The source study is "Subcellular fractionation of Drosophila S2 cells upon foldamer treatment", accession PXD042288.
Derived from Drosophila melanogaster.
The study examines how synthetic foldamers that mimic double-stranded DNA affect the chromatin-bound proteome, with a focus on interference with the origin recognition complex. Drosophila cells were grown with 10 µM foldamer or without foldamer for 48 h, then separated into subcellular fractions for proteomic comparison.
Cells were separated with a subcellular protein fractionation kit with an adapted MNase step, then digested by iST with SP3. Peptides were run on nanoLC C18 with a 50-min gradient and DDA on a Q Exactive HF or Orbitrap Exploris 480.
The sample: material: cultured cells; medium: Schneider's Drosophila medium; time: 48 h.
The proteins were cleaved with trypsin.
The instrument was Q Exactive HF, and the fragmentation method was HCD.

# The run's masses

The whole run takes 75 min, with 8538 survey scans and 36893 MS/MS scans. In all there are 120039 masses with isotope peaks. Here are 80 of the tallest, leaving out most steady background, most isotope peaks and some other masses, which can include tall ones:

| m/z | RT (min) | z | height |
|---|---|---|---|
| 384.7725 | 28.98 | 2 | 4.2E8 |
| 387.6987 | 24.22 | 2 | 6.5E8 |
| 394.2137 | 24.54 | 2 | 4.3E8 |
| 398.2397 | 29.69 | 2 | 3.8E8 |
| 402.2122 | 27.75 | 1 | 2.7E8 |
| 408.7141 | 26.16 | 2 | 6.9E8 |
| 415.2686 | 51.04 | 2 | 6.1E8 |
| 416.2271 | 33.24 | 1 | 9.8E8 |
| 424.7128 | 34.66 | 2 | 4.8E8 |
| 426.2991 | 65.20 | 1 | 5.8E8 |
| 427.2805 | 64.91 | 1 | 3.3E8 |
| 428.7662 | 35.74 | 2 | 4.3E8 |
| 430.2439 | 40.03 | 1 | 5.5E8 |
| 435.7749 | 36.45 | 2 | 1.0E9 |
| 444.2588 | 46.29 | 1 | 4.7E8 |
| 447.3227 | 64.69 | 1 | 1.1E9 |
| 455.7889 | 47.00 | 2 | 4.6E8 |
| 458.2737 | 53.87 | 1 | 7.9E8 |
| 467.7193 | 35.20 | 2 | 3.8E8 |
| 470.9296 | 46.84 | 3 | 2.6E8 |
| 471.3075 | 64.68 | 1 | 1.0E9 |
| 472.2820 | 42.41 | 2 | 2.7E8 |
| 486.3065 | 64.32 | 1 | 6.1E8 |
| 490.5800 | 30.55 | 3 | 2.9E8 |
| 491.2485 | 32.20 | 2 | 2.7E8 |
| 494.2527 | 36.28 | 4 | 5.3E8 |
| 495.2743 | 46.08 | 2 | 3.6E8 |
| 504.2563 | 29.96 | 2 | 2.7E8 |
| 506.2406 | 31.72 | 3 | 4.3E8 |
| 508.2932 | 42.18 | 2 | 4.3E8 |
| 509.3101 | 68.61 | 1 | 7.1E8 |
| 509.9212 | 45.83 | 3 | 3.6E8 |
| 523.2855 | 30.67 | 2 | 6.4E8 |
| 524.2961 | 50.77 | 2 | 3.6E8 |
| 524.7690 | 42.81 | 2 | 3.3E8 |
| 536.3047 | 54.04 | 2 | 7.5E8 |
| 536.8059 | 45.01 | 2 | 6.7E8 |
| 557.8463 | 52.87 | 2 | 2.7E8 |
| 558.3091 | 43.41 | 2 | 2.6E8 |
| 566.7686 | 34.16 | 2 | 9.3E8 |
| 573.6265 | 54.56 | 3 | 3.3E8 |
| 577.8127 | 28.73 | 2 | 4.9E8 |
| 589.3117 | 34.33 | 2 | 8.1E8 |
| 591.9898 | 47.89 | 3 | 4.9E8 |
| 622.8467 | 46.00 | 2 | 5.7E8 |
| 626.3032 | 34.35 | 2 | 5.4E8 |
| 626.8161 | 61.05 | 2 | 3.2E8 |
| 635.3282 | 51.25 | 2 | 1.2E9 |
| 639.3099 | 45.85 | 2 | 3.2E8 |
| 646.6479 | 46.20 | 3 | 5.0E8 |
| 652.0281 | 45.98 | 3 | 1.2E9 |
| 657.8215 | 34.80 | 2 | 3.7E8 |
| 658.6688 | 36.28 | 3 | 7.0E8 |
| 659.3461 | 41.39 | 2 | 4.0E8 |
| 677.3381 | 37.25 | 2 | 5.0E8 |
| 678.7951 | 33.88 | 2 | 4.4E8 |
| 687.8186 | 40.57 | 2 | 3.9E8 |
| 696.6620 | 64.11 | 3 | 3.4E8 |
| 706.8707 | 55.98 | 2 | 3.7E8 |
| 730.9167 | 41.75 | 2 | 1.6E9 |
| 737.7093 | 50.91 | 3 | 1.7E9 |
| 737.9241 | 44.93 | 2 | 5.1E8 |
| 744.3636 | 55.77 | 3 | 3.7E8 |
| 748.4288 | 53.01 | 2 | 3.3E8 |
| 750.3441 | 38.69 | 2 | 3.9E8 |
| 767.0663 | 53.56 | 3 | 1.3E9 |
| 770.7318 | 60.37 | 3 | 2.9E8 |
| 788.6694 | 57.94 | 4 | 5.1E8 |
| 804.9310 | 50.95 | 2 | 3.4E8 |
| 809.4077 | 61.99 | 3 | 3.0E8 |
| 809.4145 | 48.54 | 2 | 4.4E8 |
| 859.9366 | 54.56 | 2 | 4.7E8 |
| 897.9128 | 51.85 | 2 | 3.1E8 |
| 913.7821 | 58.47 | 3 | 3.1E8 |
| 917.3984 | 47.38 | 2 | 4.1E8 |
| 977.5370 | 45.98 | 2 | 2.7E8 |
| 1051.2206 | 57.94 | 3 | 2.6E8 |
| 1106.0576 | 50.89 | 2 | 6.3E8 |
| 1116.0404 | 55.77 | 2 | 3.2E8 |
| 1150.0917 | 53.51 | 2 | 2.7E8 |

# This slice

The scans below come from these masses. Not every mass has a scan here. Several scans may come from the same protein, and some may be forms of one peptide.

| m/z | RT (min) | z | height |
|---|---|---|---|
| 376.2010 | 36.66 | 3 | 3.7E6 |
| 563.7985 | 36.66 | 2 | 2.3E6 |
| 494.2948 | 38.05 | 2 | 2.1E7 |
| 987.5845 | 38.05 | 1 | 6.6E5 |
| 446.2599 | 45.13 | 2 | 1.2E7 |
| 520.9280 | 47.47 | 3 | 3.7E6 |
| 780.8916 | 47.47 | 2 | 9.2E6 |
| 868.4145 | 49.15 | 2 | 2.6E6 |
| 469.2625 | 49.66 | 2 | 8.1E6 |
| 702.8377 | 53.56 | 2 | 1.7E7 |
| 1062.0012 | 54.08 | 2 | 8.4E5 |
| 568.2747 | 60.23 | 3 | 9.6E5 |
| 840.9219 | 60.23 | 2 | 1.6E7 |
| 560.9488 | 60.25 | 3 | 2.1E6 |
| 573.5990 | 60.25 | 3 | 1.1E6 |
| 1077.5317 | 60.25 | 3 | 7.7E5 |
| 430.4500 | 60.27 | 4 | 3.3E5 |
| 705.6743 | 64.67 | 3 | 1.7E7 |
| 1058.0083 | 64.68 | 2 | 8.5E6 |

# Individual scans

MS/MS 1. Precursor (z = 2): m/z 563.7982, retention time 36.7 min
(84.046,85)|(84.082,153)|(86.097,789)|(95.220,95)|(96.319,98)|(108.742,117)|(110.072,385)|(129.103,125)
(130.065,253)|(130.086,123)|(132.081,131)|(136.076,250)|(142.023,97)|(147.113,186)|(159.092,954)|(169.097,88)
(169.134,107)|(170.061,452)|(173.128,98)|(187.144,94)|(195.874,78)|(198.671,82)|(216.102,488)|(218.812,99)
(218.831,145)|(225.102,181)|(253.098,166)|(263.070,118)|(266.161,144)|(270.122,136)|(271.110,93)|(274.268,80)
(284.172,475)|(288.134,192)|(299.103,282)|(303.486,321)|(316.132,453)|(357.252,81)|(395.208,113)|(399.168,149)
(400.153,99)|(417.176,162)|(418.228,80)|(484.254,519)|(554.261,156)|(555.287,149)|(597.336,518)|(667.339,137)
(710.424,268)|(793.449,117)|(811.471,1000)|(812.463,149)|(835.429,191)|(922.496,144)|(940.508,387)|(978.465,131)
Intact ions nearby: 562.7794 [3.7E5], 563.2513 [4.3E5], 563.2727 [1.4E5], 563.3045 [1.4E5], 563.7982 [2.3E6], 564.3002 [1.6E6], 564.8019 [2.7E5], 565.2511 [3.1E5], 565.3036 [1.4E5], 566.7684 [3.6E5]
Suggested sequence: WETLIAEHK - confident, 99%
Source protein: Prolyl endopeptidase (Dmel\CG5355, Q9VKW5)
Peak assignments: imm E-18 84.046, imm K-17 84.082, imm L/I 86.097, imm H 110.072, y1-18 129.103, y1-17 130.086, y1 147.113, imm W 159.092, y2-18 266.161, y2 284.172, a2 288.134, b2 316.132, y3-18 395.208, b3-18 399.168, b3 417.176, y4 484.254, precursor-17(2+) 555.287, y5 597.336, y6 710.424, y7-18 793.449, y7 811.471, y8-18 922.496, y8 940.508

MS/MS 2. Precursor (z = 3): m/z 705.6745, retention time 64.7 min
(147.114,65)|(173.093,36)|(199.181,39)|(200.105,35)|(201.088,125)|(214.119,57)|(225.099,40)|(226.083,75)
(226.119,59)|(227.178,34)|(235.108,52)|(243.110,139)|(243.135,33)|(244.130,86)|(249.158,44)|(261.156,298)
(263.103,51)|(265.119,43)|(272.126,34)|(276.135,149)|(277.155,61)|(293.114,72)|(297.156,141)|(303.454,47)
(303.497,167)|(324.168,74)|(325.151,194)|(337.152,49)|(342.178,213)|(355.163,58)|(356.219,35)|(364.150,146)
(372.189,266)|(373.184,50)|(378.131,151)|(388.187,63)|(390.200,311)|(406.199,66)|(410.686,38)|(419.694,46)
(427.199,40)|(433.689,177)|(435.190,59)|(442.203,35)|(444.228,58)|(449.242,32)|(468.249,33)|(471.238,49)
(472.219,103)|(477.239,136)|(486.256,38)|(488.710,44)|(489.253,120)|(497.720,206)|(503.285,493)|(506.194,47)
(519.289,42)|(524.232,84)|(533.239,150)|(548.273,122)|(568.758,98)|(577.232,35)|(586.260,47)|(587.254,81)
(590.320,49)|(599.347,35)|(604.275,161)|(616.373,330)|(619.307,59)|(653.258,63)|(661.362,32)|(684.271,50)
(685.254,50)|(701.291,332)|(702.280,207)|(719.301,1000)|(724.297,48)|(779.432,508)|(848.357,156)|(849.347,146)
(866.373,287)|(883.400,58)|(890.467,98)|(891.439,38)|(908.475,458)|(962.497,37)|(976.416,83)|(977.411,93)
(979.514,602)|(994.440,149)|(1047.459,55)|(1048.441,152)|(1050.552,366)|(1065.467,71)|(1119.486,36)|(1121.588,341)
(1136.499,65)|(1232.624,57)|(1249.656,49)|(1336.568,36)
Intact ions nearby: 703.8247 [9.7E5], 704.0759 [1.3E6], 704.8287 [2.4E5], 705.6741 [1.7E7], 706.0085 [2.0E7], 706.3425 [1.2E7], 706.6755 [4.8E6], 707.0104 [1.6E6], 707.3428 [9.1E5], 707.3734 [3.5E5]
Suggested sequence: QNVFDDFQAAAEYLIENK - confident, 99%
Source protein: Prolyl endopeptidase (Dmel\CG5355, Q9VKW5)
Peak assignments: y1 147.114, internal AE-28 173.093, internal LI-28 199.181, internal QA 200.105, internal AE 201.088, internal NV 214.119, b2-18 225.099, b2-17 226.083, internal LI 227.178, internal FD-28 235.108, b2 243.110, internal IE 243.135, y2-17 244.130, internal YL-28 249.158, y2 261.156, internal FD 263.103, internal EY-28 265.119, internal AAE 272.126, internal FQ 276.135, internal YL 277.155, internal EY 293.114, b3-18 324.168, b3-17 325.151, b3 342.178, internal LIE 356.219, internal AEY 364.150, y3-18 372.189, internal FDD 378.131, internal EYL-18 388.187, y3 390.200, internal EYL 406.199, internal AAEY 435.190, b4-18 471.238, b4-17 472.219, internal AEYL 477.239, y4-17 486.256, b4 489.253, y4 503.285, internal DDFQ 506.194, b5-18 586.260, b5-17 587.254, y5-17 599.347, b5 604.275, y5 616.373, b6-18 701.291, b6-17 702.280, b6 719.301, y6 779.432, b7-18 848.357, b7-17 849.347, b7 866.373, y7-18 890.467, y7-17 891.439, y7 908.475, y8-17 962.497, b8-18 976.416, b8-17 977.411, y8 979.514, b8 994.440, b9-18 1047.459, b9-17 1048.441, y9 1050.552, b9 1065.467, b10-17 1119.486, y10 1121.588, b10 1136.499, y11-17 1232.624, y11 1249.656

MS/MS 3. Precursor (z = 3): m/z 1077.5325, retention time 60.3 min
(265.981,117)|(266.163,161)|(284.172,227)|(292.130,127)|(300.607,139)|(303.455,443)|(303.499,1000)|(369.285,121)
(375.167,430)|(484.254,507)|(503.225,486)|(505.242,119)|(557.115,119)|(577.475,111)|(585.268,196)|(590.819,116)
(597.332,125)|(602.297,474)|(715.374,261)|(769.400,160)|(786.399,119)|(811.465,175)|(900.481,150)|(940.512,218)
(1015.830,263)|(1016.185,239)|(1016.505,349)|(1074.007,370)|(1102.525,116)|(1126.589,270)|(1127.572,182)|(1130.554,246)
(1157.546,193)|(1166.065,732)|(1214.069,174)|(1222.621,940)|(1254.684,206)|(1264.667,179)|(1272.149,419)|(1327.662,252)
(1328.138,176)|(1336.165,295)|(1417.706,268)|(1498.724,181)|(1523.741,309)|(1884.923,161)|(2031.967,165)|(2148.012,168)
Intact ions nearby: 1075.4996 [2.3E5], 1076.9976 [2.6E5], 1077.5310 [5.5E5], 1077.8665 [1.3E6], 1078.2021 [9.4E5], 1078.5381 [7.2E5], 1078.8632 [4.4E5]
Relative to scan 1, the neutral mass is about 2103.99 Da heavier. Recurring here: scan 1's y2, y4, y5, y7 and y8.
Suggested sequence: NAPNYQVIAIDFNNSAEDKWETLIAEHK - confident, 99%
Source protein: Prolyl endopeptidase (Dmel\CG5355, Q9VKW5)
Peak assignments: y2-18 266.163, y2 284.172, internal YQ 292.130, internal PNY 375.167, y4 484.254, internal PNYQ 503.225, internal NYQV 505.242, y5 597.332, internal PNYQV 602.297, internal PNYQVI 715.374, y7 811.465, y8 940.512, y17(2+) 1016.505, y18(2+) 1074.007, y9 1126.589, y19(2+) 1130.554, y20-17(2+) 1157.546, y20(2+) 1166.065, y21(2+) 1222.621, y10 1254.684, y22(2+) 1272.149, y23-17(2+) 1327.662, y23(2+) 1336.165, y24(2+) 1417.706, y12 1498.724, y16 1884.923, y17 2031.967

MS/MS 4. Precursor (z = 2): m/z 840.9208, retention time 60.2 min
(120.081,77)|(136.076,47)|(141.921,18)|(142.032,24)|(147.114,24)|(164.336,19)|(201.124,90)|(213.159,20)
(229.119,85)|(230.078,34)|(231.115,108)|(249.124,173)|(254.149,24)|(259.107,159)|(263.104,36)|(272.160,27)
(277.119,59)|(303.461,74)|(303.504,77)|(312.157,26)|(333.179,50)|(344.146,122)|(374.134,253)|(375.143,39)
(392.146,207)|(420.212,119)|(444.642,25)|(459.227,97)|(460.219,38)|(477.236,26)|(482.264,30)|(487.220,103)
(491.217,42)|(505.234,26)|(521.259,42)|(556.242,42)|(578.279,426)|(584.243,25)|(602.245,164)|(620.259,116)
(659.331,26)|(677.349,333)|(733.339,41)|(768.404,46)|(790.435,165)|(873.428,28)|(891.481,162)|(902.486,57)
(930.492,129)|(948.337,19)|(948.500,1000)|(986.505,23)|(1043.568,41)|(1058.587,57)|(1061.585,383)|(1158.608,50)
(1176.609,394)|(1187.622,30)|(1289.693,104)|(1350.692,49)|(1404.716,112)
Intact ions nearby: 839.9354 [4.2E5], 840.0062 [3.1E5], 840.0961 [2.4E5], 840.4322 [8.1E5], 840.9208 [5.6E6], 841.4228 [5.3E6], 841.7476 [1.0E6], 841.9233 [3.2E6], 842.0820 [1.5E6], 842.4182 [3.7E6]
Suggested sequence: EFDLDIGTIVGTSGEK - confident, 99%
Source protein: Prolyl endopeptidase (Dmel\CG5355, Q9VKW5)
Peak assignments: imm F 120.081, y1 147.114, internal DL-28 201.124, internal IV 213.159, internal DL 229.119, a2 249.124, internal IGT-18 254.149, b2-18 259.107, internal FD 263.104, internal IGT 272.160, b2 277.119, y3 333.179, internal DLD 344.146, b3-18 374.134, b3 392.146, y4 420.212, a4 477.236, b4-18 487.220, internal FDLD 491.217, b4 505.234, y5 521.259, y6 578.279, b5-18 602.245, b5 620.259, y7-18 659.331, y7 677.349, b6 733.339, y8 790.435, y9 891.481, y10-18 930.492, y10 948.500, y11-18 1043.568, y11 1061.585, y12-18 1158.608, y12 1176.609, y13 1289.693, y14 1404.716

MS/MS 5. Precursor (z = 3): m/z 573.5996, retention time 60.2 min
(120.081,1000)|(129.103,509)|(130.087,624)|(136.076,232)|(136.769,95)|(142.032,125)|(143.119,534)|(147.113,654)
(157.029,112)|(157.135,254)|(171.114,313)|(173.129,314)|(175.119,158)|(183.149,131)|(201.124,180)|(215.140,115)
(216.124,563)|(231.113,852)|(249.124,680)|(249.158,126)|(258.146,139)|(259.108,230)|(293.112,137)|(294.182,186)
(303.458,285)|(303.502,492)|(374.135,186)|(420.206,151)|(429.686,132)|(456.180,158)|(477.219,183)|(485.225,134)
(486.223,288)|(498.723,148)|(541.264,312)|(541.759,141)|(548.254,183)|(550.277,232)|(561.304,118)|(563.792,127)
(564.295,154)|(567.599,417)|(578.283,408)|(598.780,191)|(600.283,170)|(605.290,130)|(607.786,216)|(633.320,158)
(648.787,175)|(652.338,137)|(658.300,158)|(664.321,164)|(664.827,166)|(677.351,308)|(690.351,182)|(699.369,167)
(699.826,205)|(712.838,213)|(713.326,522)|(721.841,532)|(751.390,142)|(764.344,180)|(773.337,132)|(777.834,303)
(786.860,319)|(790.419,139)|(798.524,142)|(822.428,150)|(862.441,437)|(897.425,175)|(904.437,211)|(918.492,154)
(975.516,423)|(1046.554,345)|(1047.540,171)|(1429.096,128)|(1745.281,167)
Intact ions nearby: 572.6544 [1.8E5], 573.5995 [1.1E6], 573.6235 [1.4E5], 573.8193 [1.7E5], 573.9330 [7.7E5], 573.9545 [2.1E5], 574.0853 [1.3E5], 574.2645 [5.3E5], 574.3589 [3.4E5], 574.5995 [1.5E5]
Against scan 4, this peptide measures about 37.95 Da heavier. Shared peaks include that scan's y1, y4, y6, y7 and y8.
Suggested sequence: EFDLDIGTIVGTSGEK with a potassium ion in place of a proton (+37.956 Da) (unlocalised) - fairly confident, 90%
Source protein: Prolyl endopeptidase (Dmel\CG5355, Q9VKW5)
Peak assignments: imm F 120.081, y1-18 129.103, y1-17 130.087, y1 147.113, a2 249.124, y2-18 258.146, b2-18 259.108, b3-18 374.135, y4 420.206, precursor-18(3+) 567.599, y6 578.283, y12-18(2+) 598.780, y12(2+) 607.786, y13(2+) 664.321, y13(2+) 13C 664.827, y7 677.351, y14-18(2+) 712.838, y14-17(2+) 713.326, y14(2+) 721.841, y15-17(2+) 786.860, y8 790.419

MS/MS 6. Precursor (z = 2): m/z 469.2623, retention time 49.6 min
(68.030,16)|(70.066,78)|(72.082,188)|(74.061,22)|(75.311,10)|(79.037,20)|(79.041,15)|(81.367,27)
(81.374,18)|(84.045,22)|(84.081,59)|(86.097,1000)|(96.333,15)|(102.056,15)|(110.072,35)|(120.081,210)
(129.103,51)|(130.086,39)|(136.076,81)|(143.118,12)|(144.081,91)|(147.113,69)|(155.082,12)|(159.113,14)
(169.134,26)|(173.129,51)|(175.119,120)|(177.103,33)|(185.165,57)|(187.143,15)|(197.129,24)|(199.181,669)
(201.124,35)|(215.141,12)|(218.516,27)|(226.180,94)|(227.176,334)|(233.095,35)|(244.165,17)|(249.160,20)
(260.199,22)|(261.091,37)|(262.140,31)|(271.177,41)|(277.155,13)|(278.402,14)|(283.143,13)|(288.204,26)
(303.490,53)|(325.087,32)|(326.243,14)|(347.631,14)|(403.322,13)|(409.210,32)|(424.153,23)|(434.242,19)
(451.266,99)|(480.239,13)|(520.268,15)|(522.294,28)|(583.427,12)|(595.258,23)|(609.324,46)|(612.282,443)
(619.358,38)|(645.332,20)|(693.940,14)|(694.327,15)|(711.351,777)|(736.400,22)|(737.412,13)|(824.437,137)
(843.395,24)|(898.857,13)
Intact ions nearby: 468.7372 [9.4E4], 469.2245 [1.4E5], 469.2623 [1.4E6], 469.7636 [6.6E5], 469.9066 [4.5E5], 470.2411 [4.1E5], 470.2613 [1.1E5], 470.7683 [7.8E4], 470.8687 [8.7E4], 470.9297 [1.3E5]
Suggested sequence: LLVC[+58.0055]YIR - fairly confident, 90%
Source protein: Prolyl endopeptidase (Dmel\CG5355, Q9VKW5)
Peak assignments: imm V 72.082, imm L/I 86.097, imm Y 136.076, y1 175.119, a2 199.181, b2 227.176, internal VC[+58.0055]-28 233.095, internal YI-28 249.160, internal VC[+58.0055] 261.091, y2-17 271.177, internal YI 277.155, y2 288.204, internal C[+58.0055]Y 325.087, b3 326.243, internal VC[+58.0055]Y 424.153, y3-17 434.242, y3 451.266, y4-17 595.258, y4 612.282, y5-17 694.327, y5 711.351, y6 824.437

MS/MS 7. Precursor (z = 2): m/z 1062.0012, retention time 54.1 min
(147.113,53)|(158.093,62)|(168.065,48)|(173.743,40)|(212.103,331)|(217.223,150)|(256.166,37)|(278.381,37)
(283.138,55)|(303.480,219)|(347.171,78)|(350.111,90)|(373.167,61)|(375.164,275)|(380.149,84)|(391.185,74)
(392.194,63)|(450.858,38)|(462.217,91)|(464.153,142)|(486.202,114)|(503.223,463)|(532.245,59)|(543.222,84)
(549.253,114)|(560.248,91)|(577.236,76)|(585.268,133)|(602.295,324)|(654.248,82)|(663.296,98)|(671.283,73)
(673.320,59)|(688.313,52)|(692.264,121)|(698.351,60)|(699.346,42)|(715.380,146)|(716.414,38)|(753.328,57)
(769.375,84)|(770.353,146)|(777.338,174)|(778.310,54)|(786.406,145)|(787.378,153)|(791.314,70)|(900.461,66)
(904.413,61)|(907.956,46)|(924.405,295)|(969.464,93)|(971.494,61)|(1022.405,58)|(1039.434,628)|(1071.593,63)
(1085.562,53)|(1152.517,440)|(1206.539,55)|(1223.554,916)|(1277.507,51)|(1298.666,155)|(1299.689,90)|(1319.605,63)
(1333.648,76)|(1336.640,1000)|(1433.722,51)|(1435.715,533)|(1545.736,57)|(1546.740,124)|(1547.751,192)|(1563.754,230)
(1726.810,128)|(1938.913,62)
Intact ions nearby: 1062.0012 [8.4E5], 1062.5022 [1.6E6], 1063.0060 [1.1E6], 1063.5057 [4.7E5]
Suggested sequence: NAPNYQVIAIDFNNSAEDK - fairly confident, 90%
Source protein: Prolyl endopeptidase (Dmel\CG5355, Q9VKW5)
Peak assignments: y1 147.113, a2 158.093, internal PN 212.103, b3 283.138, y3-18 373.167, internal PNY 375.164, y3 391.185, y4 462.217, internal PNYQ 503.223, b5-17 543.222, y5 549.253, b5 560.248, internal PNYQV 602.295, y6 663.296, b6-17 671.283, b6 688.313, internal PNYQVI 715.380, b7-18 769.375, b7-17 770.353, y7 777.338, b7 787.378, b8 900.461, y8 924.405, y17(2+) 969.464, b9 971.494, y9-17 1022.405, y9 1039.434, y10 1152.517, y11-17 1206.539, y11 1223.554, y12-17 1319.605, y12 1336.640, y13 1435.715, y14-18 1545.736, y14-17 1546.740, y14-17 13C 1547.751, y14 1563.754, y15 1726.810

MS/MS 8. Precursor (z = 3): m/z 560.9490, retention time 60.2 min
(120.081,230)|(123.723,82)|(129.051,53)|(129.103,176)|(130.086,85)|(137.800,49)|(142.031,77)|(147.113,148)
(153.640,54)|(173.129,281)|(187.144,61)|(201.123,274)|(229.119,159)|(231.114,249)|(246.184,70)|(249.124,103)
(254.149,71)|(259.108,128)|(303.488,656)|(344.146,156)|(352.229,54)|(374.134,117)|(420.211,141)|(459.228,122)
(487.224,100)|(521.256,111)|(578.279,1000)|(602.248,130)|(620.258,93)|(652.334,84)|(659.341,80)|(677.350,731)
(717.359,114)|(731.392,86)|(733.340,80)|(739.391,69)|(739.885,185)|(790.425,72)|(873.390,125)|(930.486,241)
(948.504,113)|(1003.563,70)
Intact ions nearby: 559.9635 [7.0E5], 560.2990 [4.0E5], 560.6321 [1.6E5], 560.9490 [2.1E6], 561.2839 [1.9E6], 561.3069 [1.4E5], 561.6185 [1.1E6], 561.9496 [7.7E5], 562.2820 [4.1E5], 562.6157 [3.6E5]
The same neutral mass as scan 4, at another charge and at about the same time. Shared peaks include scan 4's b5, b6, y1, y4, y5, y6, y7 and y10.
Suggested sequence: EFDLDIGTIVGTSGEK - confident, 99%
Source protein: Prolyl endopeptidase (Dmel\CG5355, Q9VKW5)
Peak assignments: imm F 120.081, y1-18 129.103, y1-17 130.086, y1 147.113, internal DL-28 201.123, internal DL 229.119, a2 249.124, b2-18 259.108, internal DLD 344.146, b3-18 374.134, y4 420.211, b4-18 487.224, y5 521.256, y6 578.279, b5-18 602.248, b5 620.258, y7-18 659.341, y7 677.350, b6 733.340, y10-18 930.486, y10 948.504

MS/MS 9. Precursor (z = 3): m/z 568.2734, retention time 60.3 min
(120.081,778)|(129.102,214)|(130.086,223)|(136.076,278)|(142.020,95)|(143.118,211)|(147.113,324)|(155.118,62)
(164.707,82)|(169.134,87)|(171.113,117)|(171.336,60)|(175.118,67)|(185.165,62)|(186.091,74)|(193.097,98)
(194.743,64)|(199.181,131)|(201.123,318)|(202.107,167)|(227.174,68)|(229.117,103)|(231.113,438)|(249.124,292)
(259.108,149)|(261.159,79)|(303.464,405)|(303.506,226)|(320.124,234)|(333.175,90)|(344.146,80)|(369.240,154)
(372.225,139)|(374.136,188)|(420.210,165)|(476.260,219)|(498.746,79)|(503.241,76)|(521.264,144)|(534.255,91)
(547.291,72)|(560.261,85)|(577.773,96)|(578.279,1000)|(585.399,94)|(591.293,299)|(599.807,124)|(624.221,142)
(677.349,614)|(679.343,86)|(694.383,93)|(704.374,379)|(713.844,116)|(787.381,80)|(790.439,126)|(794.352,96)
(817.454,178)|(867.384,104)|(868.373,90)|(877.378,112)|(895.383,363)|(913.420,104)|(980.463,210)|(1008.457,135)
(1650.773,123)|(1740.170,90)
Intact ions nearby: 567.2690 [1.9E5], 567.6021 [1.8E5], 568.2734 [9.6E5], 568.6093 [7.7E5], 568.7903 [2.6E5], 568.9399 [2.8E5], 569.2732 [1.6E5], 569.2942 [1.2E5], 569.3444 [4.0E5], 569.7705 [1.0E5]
Against scan 4, this peptide measures about 21.97 Da heavier. Shared peaks include that scan's y1, y3, y4, y5, y6, y7 and y8.
Suggested sequence: EFDLDIGTIVGTSGEK, carrying a sodium ion in place of a proton (+21.982 Da) at an undetermined site - fairly confident, 90%
Source protein: Prolyl endopeptidase (Dmel\CG5355, Q9VKW5)
Peak assignments: imm F 120.081, y1-18 129.102, y1-17 130.086, internal IG-28 143.118, y1 147.113, internal IG 171.113, internal DL-28 201.123, internal DL 229.117, a2 249.124, b2-18 259.108, y3 333.175, b3-18 374.136, y4 420.210, y5-18 503.241, y5 521.264, y6-18 560.261, y6 578.279, y12-17(2+) 591.293, y12(2+) 599.807, b5-18 624.221, y7 677.349, y14(2+) 713.844, y15(2+) 787.381, y8 790.439, b8-18 895.383, b9-18 1008.457

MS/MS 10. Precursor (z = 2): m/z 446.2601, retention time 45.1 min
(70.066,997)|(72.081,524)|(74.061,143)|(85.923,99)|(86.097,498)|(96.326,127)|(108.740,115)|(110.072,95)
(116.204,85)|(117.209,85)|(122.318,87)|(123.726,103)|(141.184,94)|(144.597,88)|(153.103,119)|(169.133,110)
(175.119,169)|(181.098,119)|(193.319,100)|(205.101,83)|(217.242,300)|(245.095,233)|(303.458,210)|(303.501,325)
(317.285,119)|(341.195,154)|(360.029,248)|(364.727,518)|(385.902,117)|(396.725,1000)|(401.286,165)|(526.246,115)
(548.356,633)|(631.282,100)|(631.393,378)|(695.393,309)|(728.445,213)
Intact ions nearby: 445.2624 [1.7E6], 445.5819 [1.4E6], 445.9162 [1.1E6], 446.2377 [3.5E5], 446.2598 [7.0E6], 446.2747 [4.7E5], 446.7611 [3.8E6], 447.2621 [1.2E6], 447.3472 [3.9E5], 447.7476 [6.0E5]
Suggested sequence: VPM(+15.99)FIIR - confident, 99%
Source protein: Prolyl endopeptidase (Dmel\CG5355, Q9VKW5)
Peak assignments: imm P 70.066, imm V 72.081, imm L/I 86.097, a2 169.133, y1 175.119, internal PM(+15.99) 245.095, y6-64(2+) 364.727, y6(2+) 396.725, y3 401.286, y4 548.356, y5-64 631.393, y5 695.393, y6-64 728.445

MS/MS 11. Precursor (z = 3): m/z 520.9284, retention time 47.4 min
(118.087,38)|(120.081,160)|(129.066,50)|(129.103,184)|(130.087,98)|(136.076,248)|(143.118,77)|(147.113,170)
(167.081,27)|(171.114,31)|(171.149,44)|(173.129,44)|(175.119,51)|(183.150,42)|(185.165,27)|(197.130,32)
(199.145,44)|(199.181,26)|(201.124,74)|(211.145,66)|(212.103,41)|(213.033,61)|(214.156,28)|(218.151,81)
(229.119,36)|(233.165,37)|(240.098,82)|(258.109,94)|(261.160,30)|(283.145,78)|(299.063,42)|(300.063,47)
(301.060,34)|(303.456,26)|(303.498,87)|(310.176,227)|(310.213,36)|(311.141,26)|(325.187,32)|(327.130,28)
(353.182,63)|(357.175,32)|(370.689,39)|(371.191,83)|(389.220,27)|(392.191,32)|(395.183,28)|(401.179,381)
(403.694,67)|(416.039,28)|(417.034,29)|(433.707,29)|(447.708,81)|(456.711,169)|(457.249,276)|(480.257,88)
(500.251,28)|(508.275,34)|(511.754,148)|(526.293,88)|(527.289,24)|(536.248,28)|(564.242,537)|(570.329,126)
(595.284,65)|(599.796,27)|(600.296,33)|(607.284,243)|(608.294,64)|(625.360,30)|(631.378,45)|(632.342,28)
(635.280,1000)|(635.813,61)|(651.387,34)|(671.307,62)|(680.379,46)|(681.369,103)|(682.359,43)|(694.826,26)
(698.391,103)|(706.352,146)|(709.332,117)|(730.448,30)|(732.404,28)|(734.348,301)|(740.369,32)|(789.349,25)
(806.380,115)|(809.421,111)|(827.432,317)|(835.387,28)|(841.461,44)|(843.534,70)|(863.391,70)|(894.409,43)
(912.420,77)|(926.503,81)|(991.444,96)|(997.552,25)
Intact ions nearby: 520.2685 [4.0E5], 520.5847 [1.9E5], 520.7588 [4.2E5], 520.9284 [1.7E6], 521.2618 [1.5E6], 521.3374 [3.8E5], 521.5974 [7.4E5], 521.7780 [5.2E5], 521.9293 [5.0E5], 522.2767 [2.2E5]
Suggested sequence: REDYAVEQIFYK - confident, 99%
Source protein: Prolyl endopeptidase (Dmel\CG5355, Q9VKW5)
Peak assignments: imm F 120.081, y1-18 129.103, y1-17 130.087, imm Y 136.076, internal AV-28 143.118, y1 147.113, internal AV 171.114, internal VE-28 201.124, internal VE 229.119, internal IF-28 233.165, internal EQ-18 240.098, internal EQ 258.109, internal IF 261.160, internal FY-28 283.145, y2 310.176, internal FY 311.141, internal EQI-18 353.182, internal VEQ 357.175, internal EQI 371.191, internal QIF 389.220, b3 401.179, y3 457.249, a4 536.248, b4 564.242, y4 570.329, a5 607.284, b5 635.280, y5 698.391, a6 706.352, b6 734.348, y6-18 809.421, y6 827.432, b7 863.391, y7 926.503, b8 991.444

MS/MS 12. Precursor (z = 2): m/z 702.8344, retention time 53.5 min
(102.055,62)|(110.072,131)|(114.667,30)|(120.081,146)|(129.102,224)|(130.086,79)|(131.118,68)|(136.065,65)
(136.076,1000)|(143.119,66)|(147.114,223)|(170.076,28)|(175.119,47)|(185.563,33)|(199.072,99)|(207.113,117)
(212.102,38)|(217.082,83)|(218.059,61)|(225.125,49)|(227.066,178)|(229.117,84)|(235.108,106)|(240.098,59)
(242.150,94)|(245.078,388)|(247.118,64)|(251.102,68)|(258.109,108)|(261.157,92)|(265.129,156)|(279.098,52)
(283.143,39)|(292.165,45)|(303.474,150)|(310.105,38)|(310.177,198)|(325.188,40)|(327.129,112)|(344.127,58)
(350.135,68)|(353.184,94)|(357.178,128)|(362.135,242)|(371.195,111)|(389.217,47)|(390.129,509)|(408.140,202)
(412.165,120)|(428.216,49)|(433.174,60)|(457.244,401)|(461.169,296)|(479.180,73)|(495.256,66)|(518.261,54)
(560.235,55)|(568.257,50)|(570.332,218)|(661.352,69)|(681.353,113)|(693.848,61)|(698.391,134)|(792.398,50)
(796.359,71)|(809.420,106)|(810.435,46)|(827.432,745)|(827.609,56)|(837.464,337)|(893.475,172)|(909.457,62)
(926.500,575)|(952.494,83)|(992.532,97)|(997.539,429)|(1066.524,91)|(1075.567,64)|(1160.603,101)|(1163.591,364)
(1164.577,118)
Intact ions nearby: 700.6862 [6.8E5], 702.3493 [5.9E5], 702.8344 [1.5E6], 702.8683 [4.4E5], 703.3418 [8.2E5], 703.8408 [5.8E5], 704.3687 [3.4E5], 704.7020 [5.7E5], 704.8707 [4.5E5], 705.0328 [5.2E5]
Against scan 11, the neutral mass is about 156.11 Da lighter. The peaks in common include that scan's y1, y2, y3, y4, y5, y6 and y7. Moved by the same mass: that scan's b4 to 408.140 (b3 here), b5 to 479.180 (b4 here).
Suggested sequence: EDYAVEQIFYK - fairly confident, 90%
Source protein: Prolyl endopeptidase (Dmel\CG5355, Q9VKW5)
Peak assignments: a1 102.055, imm F 120.081, y1-18 129.102, y1-17 130.086, imm Y 136.076, y1 147.114, internal YA-28 207.113, a2 217.082, b2-18 227.066, internal VE 229.117, internal YA 235.108, internal EQ-18 240.098, internal QI 242.150, b2 245.078, internal DY-28 251.102, internal EQ 258.109, internal DY 279.098, y2-18 292.165, y2 310.177, internal DYA 350.135, internal EQI-18 353.184, internal VEQ 357.178, internal EQI 371.195, internal QIF 389.217, b3-18 390.129, b3 408.140, internal AVEQ 428.216, y3 457.244, b4-18 461.169, b4 479.180, internal EQIF 518.261, b5-18 560.235, y4 570.332, y5 698.391, y6-18 809.420, y6 827.432, y7 926.500, y8 997.539, y9 1160.603

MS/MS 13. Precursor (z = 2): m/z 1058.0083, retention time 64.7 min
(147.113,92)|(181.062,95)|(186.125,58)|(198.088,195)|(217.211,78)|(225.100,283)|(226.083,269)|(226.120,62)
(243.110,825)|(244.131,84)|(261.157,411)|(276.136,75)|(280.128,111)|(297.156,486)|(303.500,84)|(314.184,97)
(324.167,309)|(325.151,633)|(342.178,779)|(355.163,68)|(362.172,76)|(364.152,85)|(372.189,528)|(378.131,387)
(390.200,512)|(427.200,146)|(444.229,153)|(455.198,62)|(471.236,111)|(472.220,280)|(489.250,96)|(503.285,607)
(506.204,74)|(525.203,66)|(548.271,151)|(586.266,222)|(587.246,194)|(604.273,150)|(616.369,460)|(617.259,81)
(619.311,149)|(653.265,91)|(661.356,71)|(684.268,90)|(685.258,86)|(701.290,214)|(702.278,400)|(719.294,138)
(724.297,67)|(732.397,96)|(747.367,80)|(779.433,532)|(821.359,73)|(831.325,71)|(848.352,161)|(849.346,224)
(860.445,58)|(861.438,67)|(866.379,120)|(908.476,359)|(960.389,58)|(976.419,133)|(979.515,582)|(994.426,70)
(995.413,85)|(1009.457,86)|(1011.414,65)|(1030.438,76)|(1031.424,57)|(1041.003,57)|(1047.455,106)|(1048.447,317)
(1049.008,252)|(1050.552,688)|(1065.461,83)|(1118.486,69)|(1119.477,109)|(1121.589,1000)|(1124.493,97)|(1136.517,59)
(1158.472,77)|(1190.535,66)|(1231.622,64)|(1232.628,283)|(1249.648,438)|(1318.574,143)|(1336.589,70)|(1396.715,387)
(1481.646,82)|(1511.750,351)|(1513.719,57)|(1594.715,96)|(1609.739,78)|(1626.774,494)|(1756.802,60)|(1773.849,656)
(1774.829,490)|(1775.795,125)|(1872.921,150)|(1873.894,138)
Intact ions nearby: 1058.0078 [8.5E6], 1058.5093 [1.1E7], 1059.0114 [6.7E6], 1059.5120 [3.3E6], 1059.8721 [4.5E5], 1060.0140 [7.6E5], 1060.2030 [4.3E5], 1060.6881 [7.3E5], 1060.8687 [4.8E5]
Same neutral mass as scan 2, at another charge and at about the same time. Shared peaks include that scan's y4, y5, y6, y7, y8, y9, y10 and y11.
Suggested sequence: QNVFDDFQAAAEYLIENK - confident, 99%
Source protein: Prolyl endopeptidase (Dmel\CG5355, Q9VKW5)
Peak assignments: y1 147.113, b2-18 225.100, b2-17 226.083, b2 243.110, y2-17 244.131, y2 261.157, internal FQ 276.136, a3 314.184, b3-18 324.167, b3-17 325.151, b3 342.178, internal VFD 362.172, internal AEY 364.152, y3-18 372.189, internal FDD 378.131, y3 390.200, b4-18 471.236, b4-17 472.220, b4 489.250, y4 503.285, internal FDDF 525.203, b5-18 586.266, b5-17 587.246, b5 604.273, y5 616.369, b6-18 701.290, b6-17 702.278, y13-18(2+) 747.367, y6 779.433, b7-17 849.346, b7 866.379, y7 908.476, b8-18 976.419, y8 979.515, b8 994.426, b9-18 1047.455, b9-17 1048.447, precursor-18(2+) 1049.008, y9 1050.552, b9 1065.461, b10-18 1118.486, b10-17 1119.477, y10 1121.589, y11-17 1232.628, y11 1249.648, b12-18 1318.574, b12 1336.589, y12 1396.715, b13-18 1481.646, y13 1511.750, b14-18 1594.715, y14-17 1609.739, y14 1626.774, y15-17 1756.802, y15 1773.849, y16 1872.921

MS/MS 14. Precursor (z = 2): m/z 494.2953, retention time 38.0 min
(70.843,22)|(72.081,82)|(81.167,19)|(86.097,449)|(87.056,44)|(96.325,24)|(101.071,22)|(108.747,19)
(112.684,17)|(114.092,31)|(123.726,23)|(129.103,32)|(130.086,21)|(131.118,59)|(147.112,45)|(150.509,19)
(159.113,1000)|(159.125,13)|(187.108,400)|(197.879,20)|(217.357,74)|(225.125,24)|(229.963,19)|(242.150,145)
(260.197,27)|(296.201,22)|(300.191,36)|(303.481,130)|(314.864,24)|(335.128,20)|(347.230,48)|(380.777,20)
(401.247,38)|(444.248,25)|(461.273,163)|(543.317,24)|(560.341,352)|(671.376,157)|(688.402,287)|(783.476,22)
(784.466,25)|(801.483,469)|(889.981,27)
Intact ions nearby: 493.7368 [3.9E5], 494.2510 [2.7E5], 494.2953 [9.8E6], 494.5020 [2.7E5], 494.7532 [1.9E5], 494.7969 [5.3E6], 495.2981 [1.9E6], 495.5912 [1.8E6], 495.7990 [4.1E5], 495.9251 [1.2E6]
Suggested sequence: SVLQVNSLK - confident, 99%
Source protein: Prolyl endopeptidase (Dmel\CG5355, Q9VKW5)
Peak assignments: imm V 72.081, imm L/I 86.097, imm N 87.056, imm Q 101.071, y1-18 129.103, y1-17 130.086, y1 147.112, a2 159.113, b2 187.108, internal LQ 242.150, y2 260.197, b3 300.191, y3 347.230, y7(2+) 401.247, y4-17 444.248, y4 461.273, y5-17 543.317, y5 560.341, y6-17 671.376, y6 688.402, y7-18 783.476, y7-17 784.466, y7 801.483

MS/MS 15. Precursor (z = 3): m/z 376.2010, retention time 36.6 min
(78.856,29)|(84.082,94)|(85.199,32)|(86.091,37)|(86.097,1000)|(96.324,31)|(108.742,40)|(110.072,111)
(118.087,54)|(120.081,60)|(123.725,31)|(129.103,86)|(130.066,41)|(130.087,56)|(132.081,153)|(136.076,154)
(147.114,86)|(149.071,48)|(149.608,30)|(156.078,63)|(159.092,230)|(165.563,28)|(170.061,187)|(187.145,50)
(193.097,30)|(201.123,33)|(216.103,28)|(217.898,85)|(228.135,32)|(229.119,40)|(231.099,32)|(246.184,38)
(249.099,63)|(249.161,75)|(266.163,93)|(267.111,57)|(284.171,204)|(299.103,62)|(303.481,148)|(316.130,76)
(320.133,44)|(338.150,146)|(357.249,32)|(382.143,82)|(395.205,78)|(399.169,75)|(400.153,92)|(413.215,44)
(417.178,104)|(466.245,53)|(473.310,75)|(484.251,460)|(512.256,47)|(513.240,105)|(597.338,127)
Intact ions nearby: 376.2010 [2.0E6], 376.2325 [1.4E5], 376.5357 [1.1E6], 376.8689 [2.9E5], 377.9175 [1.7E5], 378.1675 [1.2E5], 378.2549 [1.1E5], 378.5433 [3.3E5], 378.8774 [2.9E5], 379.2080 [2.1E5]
The same neutral mass as scan 1, in a different charge state and at about the same time. Recurring here: that scan's b2, b3, y1, y2, y4 and y5.
Suggested sequence: WETLIAEHK - confident, 99%
Source protein: Prolyl endopeptidase (Dmel\CG5355, Q9VKW5)
Peak assignments: imm K-17 84.082, imm L/I 86.097, imm H 110.072, y1-18 129.103, y1-17 130.087, y1 147.114, imm W 159.092, internal ET 231.099, internal EH-18 249.099, y2-18 266.163, internal EH 267.111, y2 284.171, b2 316.130, internal AEH 338.150, y3-18 395.205, b3-18 399.169, y3 413.215, b3 417.178, y4-18 466.245, y4 484.251, b4-18 512.256, y5 597.338

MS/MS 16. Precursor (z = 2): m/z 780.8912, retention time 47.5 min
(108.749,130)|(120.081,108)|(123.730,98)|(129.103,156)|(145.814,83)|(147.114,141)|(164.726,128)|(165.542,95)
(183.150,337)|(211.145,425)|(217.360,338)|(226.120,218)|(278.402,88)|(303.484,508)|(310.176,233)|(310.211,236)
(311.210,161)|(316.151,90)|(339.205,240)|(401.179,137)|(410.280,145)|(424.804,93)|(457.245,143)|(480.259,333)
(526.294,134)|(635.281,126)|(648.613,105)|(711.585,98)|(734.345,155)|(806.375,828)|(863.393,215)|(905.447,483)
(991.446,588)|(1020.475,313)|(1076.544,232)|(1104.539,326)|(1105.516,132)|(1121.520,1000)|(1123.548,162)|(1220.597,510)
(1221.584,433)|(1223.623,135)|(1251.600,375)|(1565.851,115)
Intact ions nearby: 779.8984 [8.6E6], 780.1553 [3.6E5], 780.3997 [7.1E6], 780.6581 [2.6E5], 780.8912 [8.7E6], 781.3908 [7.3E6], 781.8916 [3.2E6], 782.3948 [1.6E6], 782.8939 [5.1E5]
The same neutral mass as scan 11, in a different charge state and at about the same time. The peaks in common include that scan's b3, b5, b6, b7, b8, y1, y2 and y3.
Suggested sequence: REDYAVEQIFYK - confident, 99%
Source protein: Prolyl endopeptidase (Dmel\CG5355, Q9VKW5)
Peak assignments: imm F 120.081, y1-18 129.103, y1 147.114, y2 310.176, b3 401.179, y3 457.245, b5 635.281, b6 734.345, b7 863.393, b8 991.446, a9 1076.544, b9 1104.539, b10 1251.600
Likely interfering peptide: GAPLVTDVPNDGTFR [z=2] - b3 226.120, b4 339.205, y4 480.259, y7 806.375, y8 905.447, y9 1020.475, y10 1121.520, y11 1220.597

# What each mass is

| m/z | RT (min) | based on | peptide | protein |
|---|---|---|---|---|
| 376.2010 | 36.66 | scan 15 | WETLIAEHK | Prolyl endopeptidase (Q9VKW5) |
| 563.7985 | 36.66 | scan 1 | WETLIAEHK | Prolyl endopeptidase (Q9VKW5) |
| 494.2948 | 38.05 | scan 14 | SVLQVNSLK | Prolyl endopeptidase (Q9VKW5) |
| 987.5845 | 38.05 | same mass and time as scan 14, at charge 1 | SVLQVNSLK | Prolyl endopeptidase (Q9VKW5) |
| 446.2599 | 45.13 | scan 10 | VPM(+15.99)FIIR | Prolyl endopeptidase (Q9VKW5) |
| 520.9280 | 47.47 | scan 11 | REDYAVEQIFYK | Prolyl endopeptidase (Q9VKW5) |
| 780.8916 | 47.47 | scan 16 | REDYAVEQIFYK | Prolyl endopeptidase (Q9VKW5) |
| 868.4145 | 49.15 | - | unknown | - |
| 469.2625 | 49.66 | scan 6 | LLVC[+58.0055]YIR | Prolyl endopeptidase (Q9VKW5) |
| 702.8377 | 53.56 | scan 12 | EDYAVEQIFYK | Prolyl endopeptidase (Q9VKW5) |
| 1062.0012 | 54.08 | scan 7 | NAPNYQVIAIDFNNSAEDK | Prolyl endopeptidase (Q9VKW5) |
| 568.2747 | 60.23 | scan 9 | EFDLDIGTIVGTSGEK with a sodium ion in place of a proton (+21.982 Da); the site is not settled | Prolyl endopeptidase (Q9VKW5) |
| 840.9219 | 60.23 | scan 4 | EFDLDIGTIVGTSGEK | Prolyl endopeptidase (Q9VKW5) |
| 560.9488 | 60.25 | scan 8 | EFDLDIGTIVGTSGEK | Prolyl endopeptidase (Q9VKW5) |
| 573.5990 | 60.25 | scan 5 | EFDLDIGTIVGTSGEK and a potassium ion in place of a proton (+37.956 Da), position not fixed by the fragments | Prolyl endopeptidase (Q9VKW5) |
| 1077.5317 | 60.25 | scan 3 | NAPNYQVIAIDFNNSAEDKWETLIAEHK | Prolyl endopeptidase (Q9VKW5) |
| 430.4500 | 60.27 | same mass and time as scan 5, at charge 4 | EFDLDIGTIVGTSGEK plus a potassium ion in place of a proton (+37.956 Da), site not determined | Prolyl endopeptidase (Q9VKW5) |
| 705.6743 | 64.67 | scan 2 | QNVFDDFQAAAEYLIENK | Prolyl endopeptidase (Q9VKW5) |
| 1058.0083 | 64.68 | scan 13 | QNVFDDFQAAAEYLIENK | Prolyl endopeptidase (Q9VKW5) |

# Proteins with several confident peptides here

- Scans 1, 2, 3, 4, 5, 6, 7, 8, 9, 10, 11, 12, 13, 14, 15 and 16: 10 peptides of Prolyl endopeptidase (Dmel\CG5355, Q9VKW5). These scans cover residues 351-378, 393-399, 403-411, 418-433, 478-489, 496-502 and 569-586 of its 756 residues.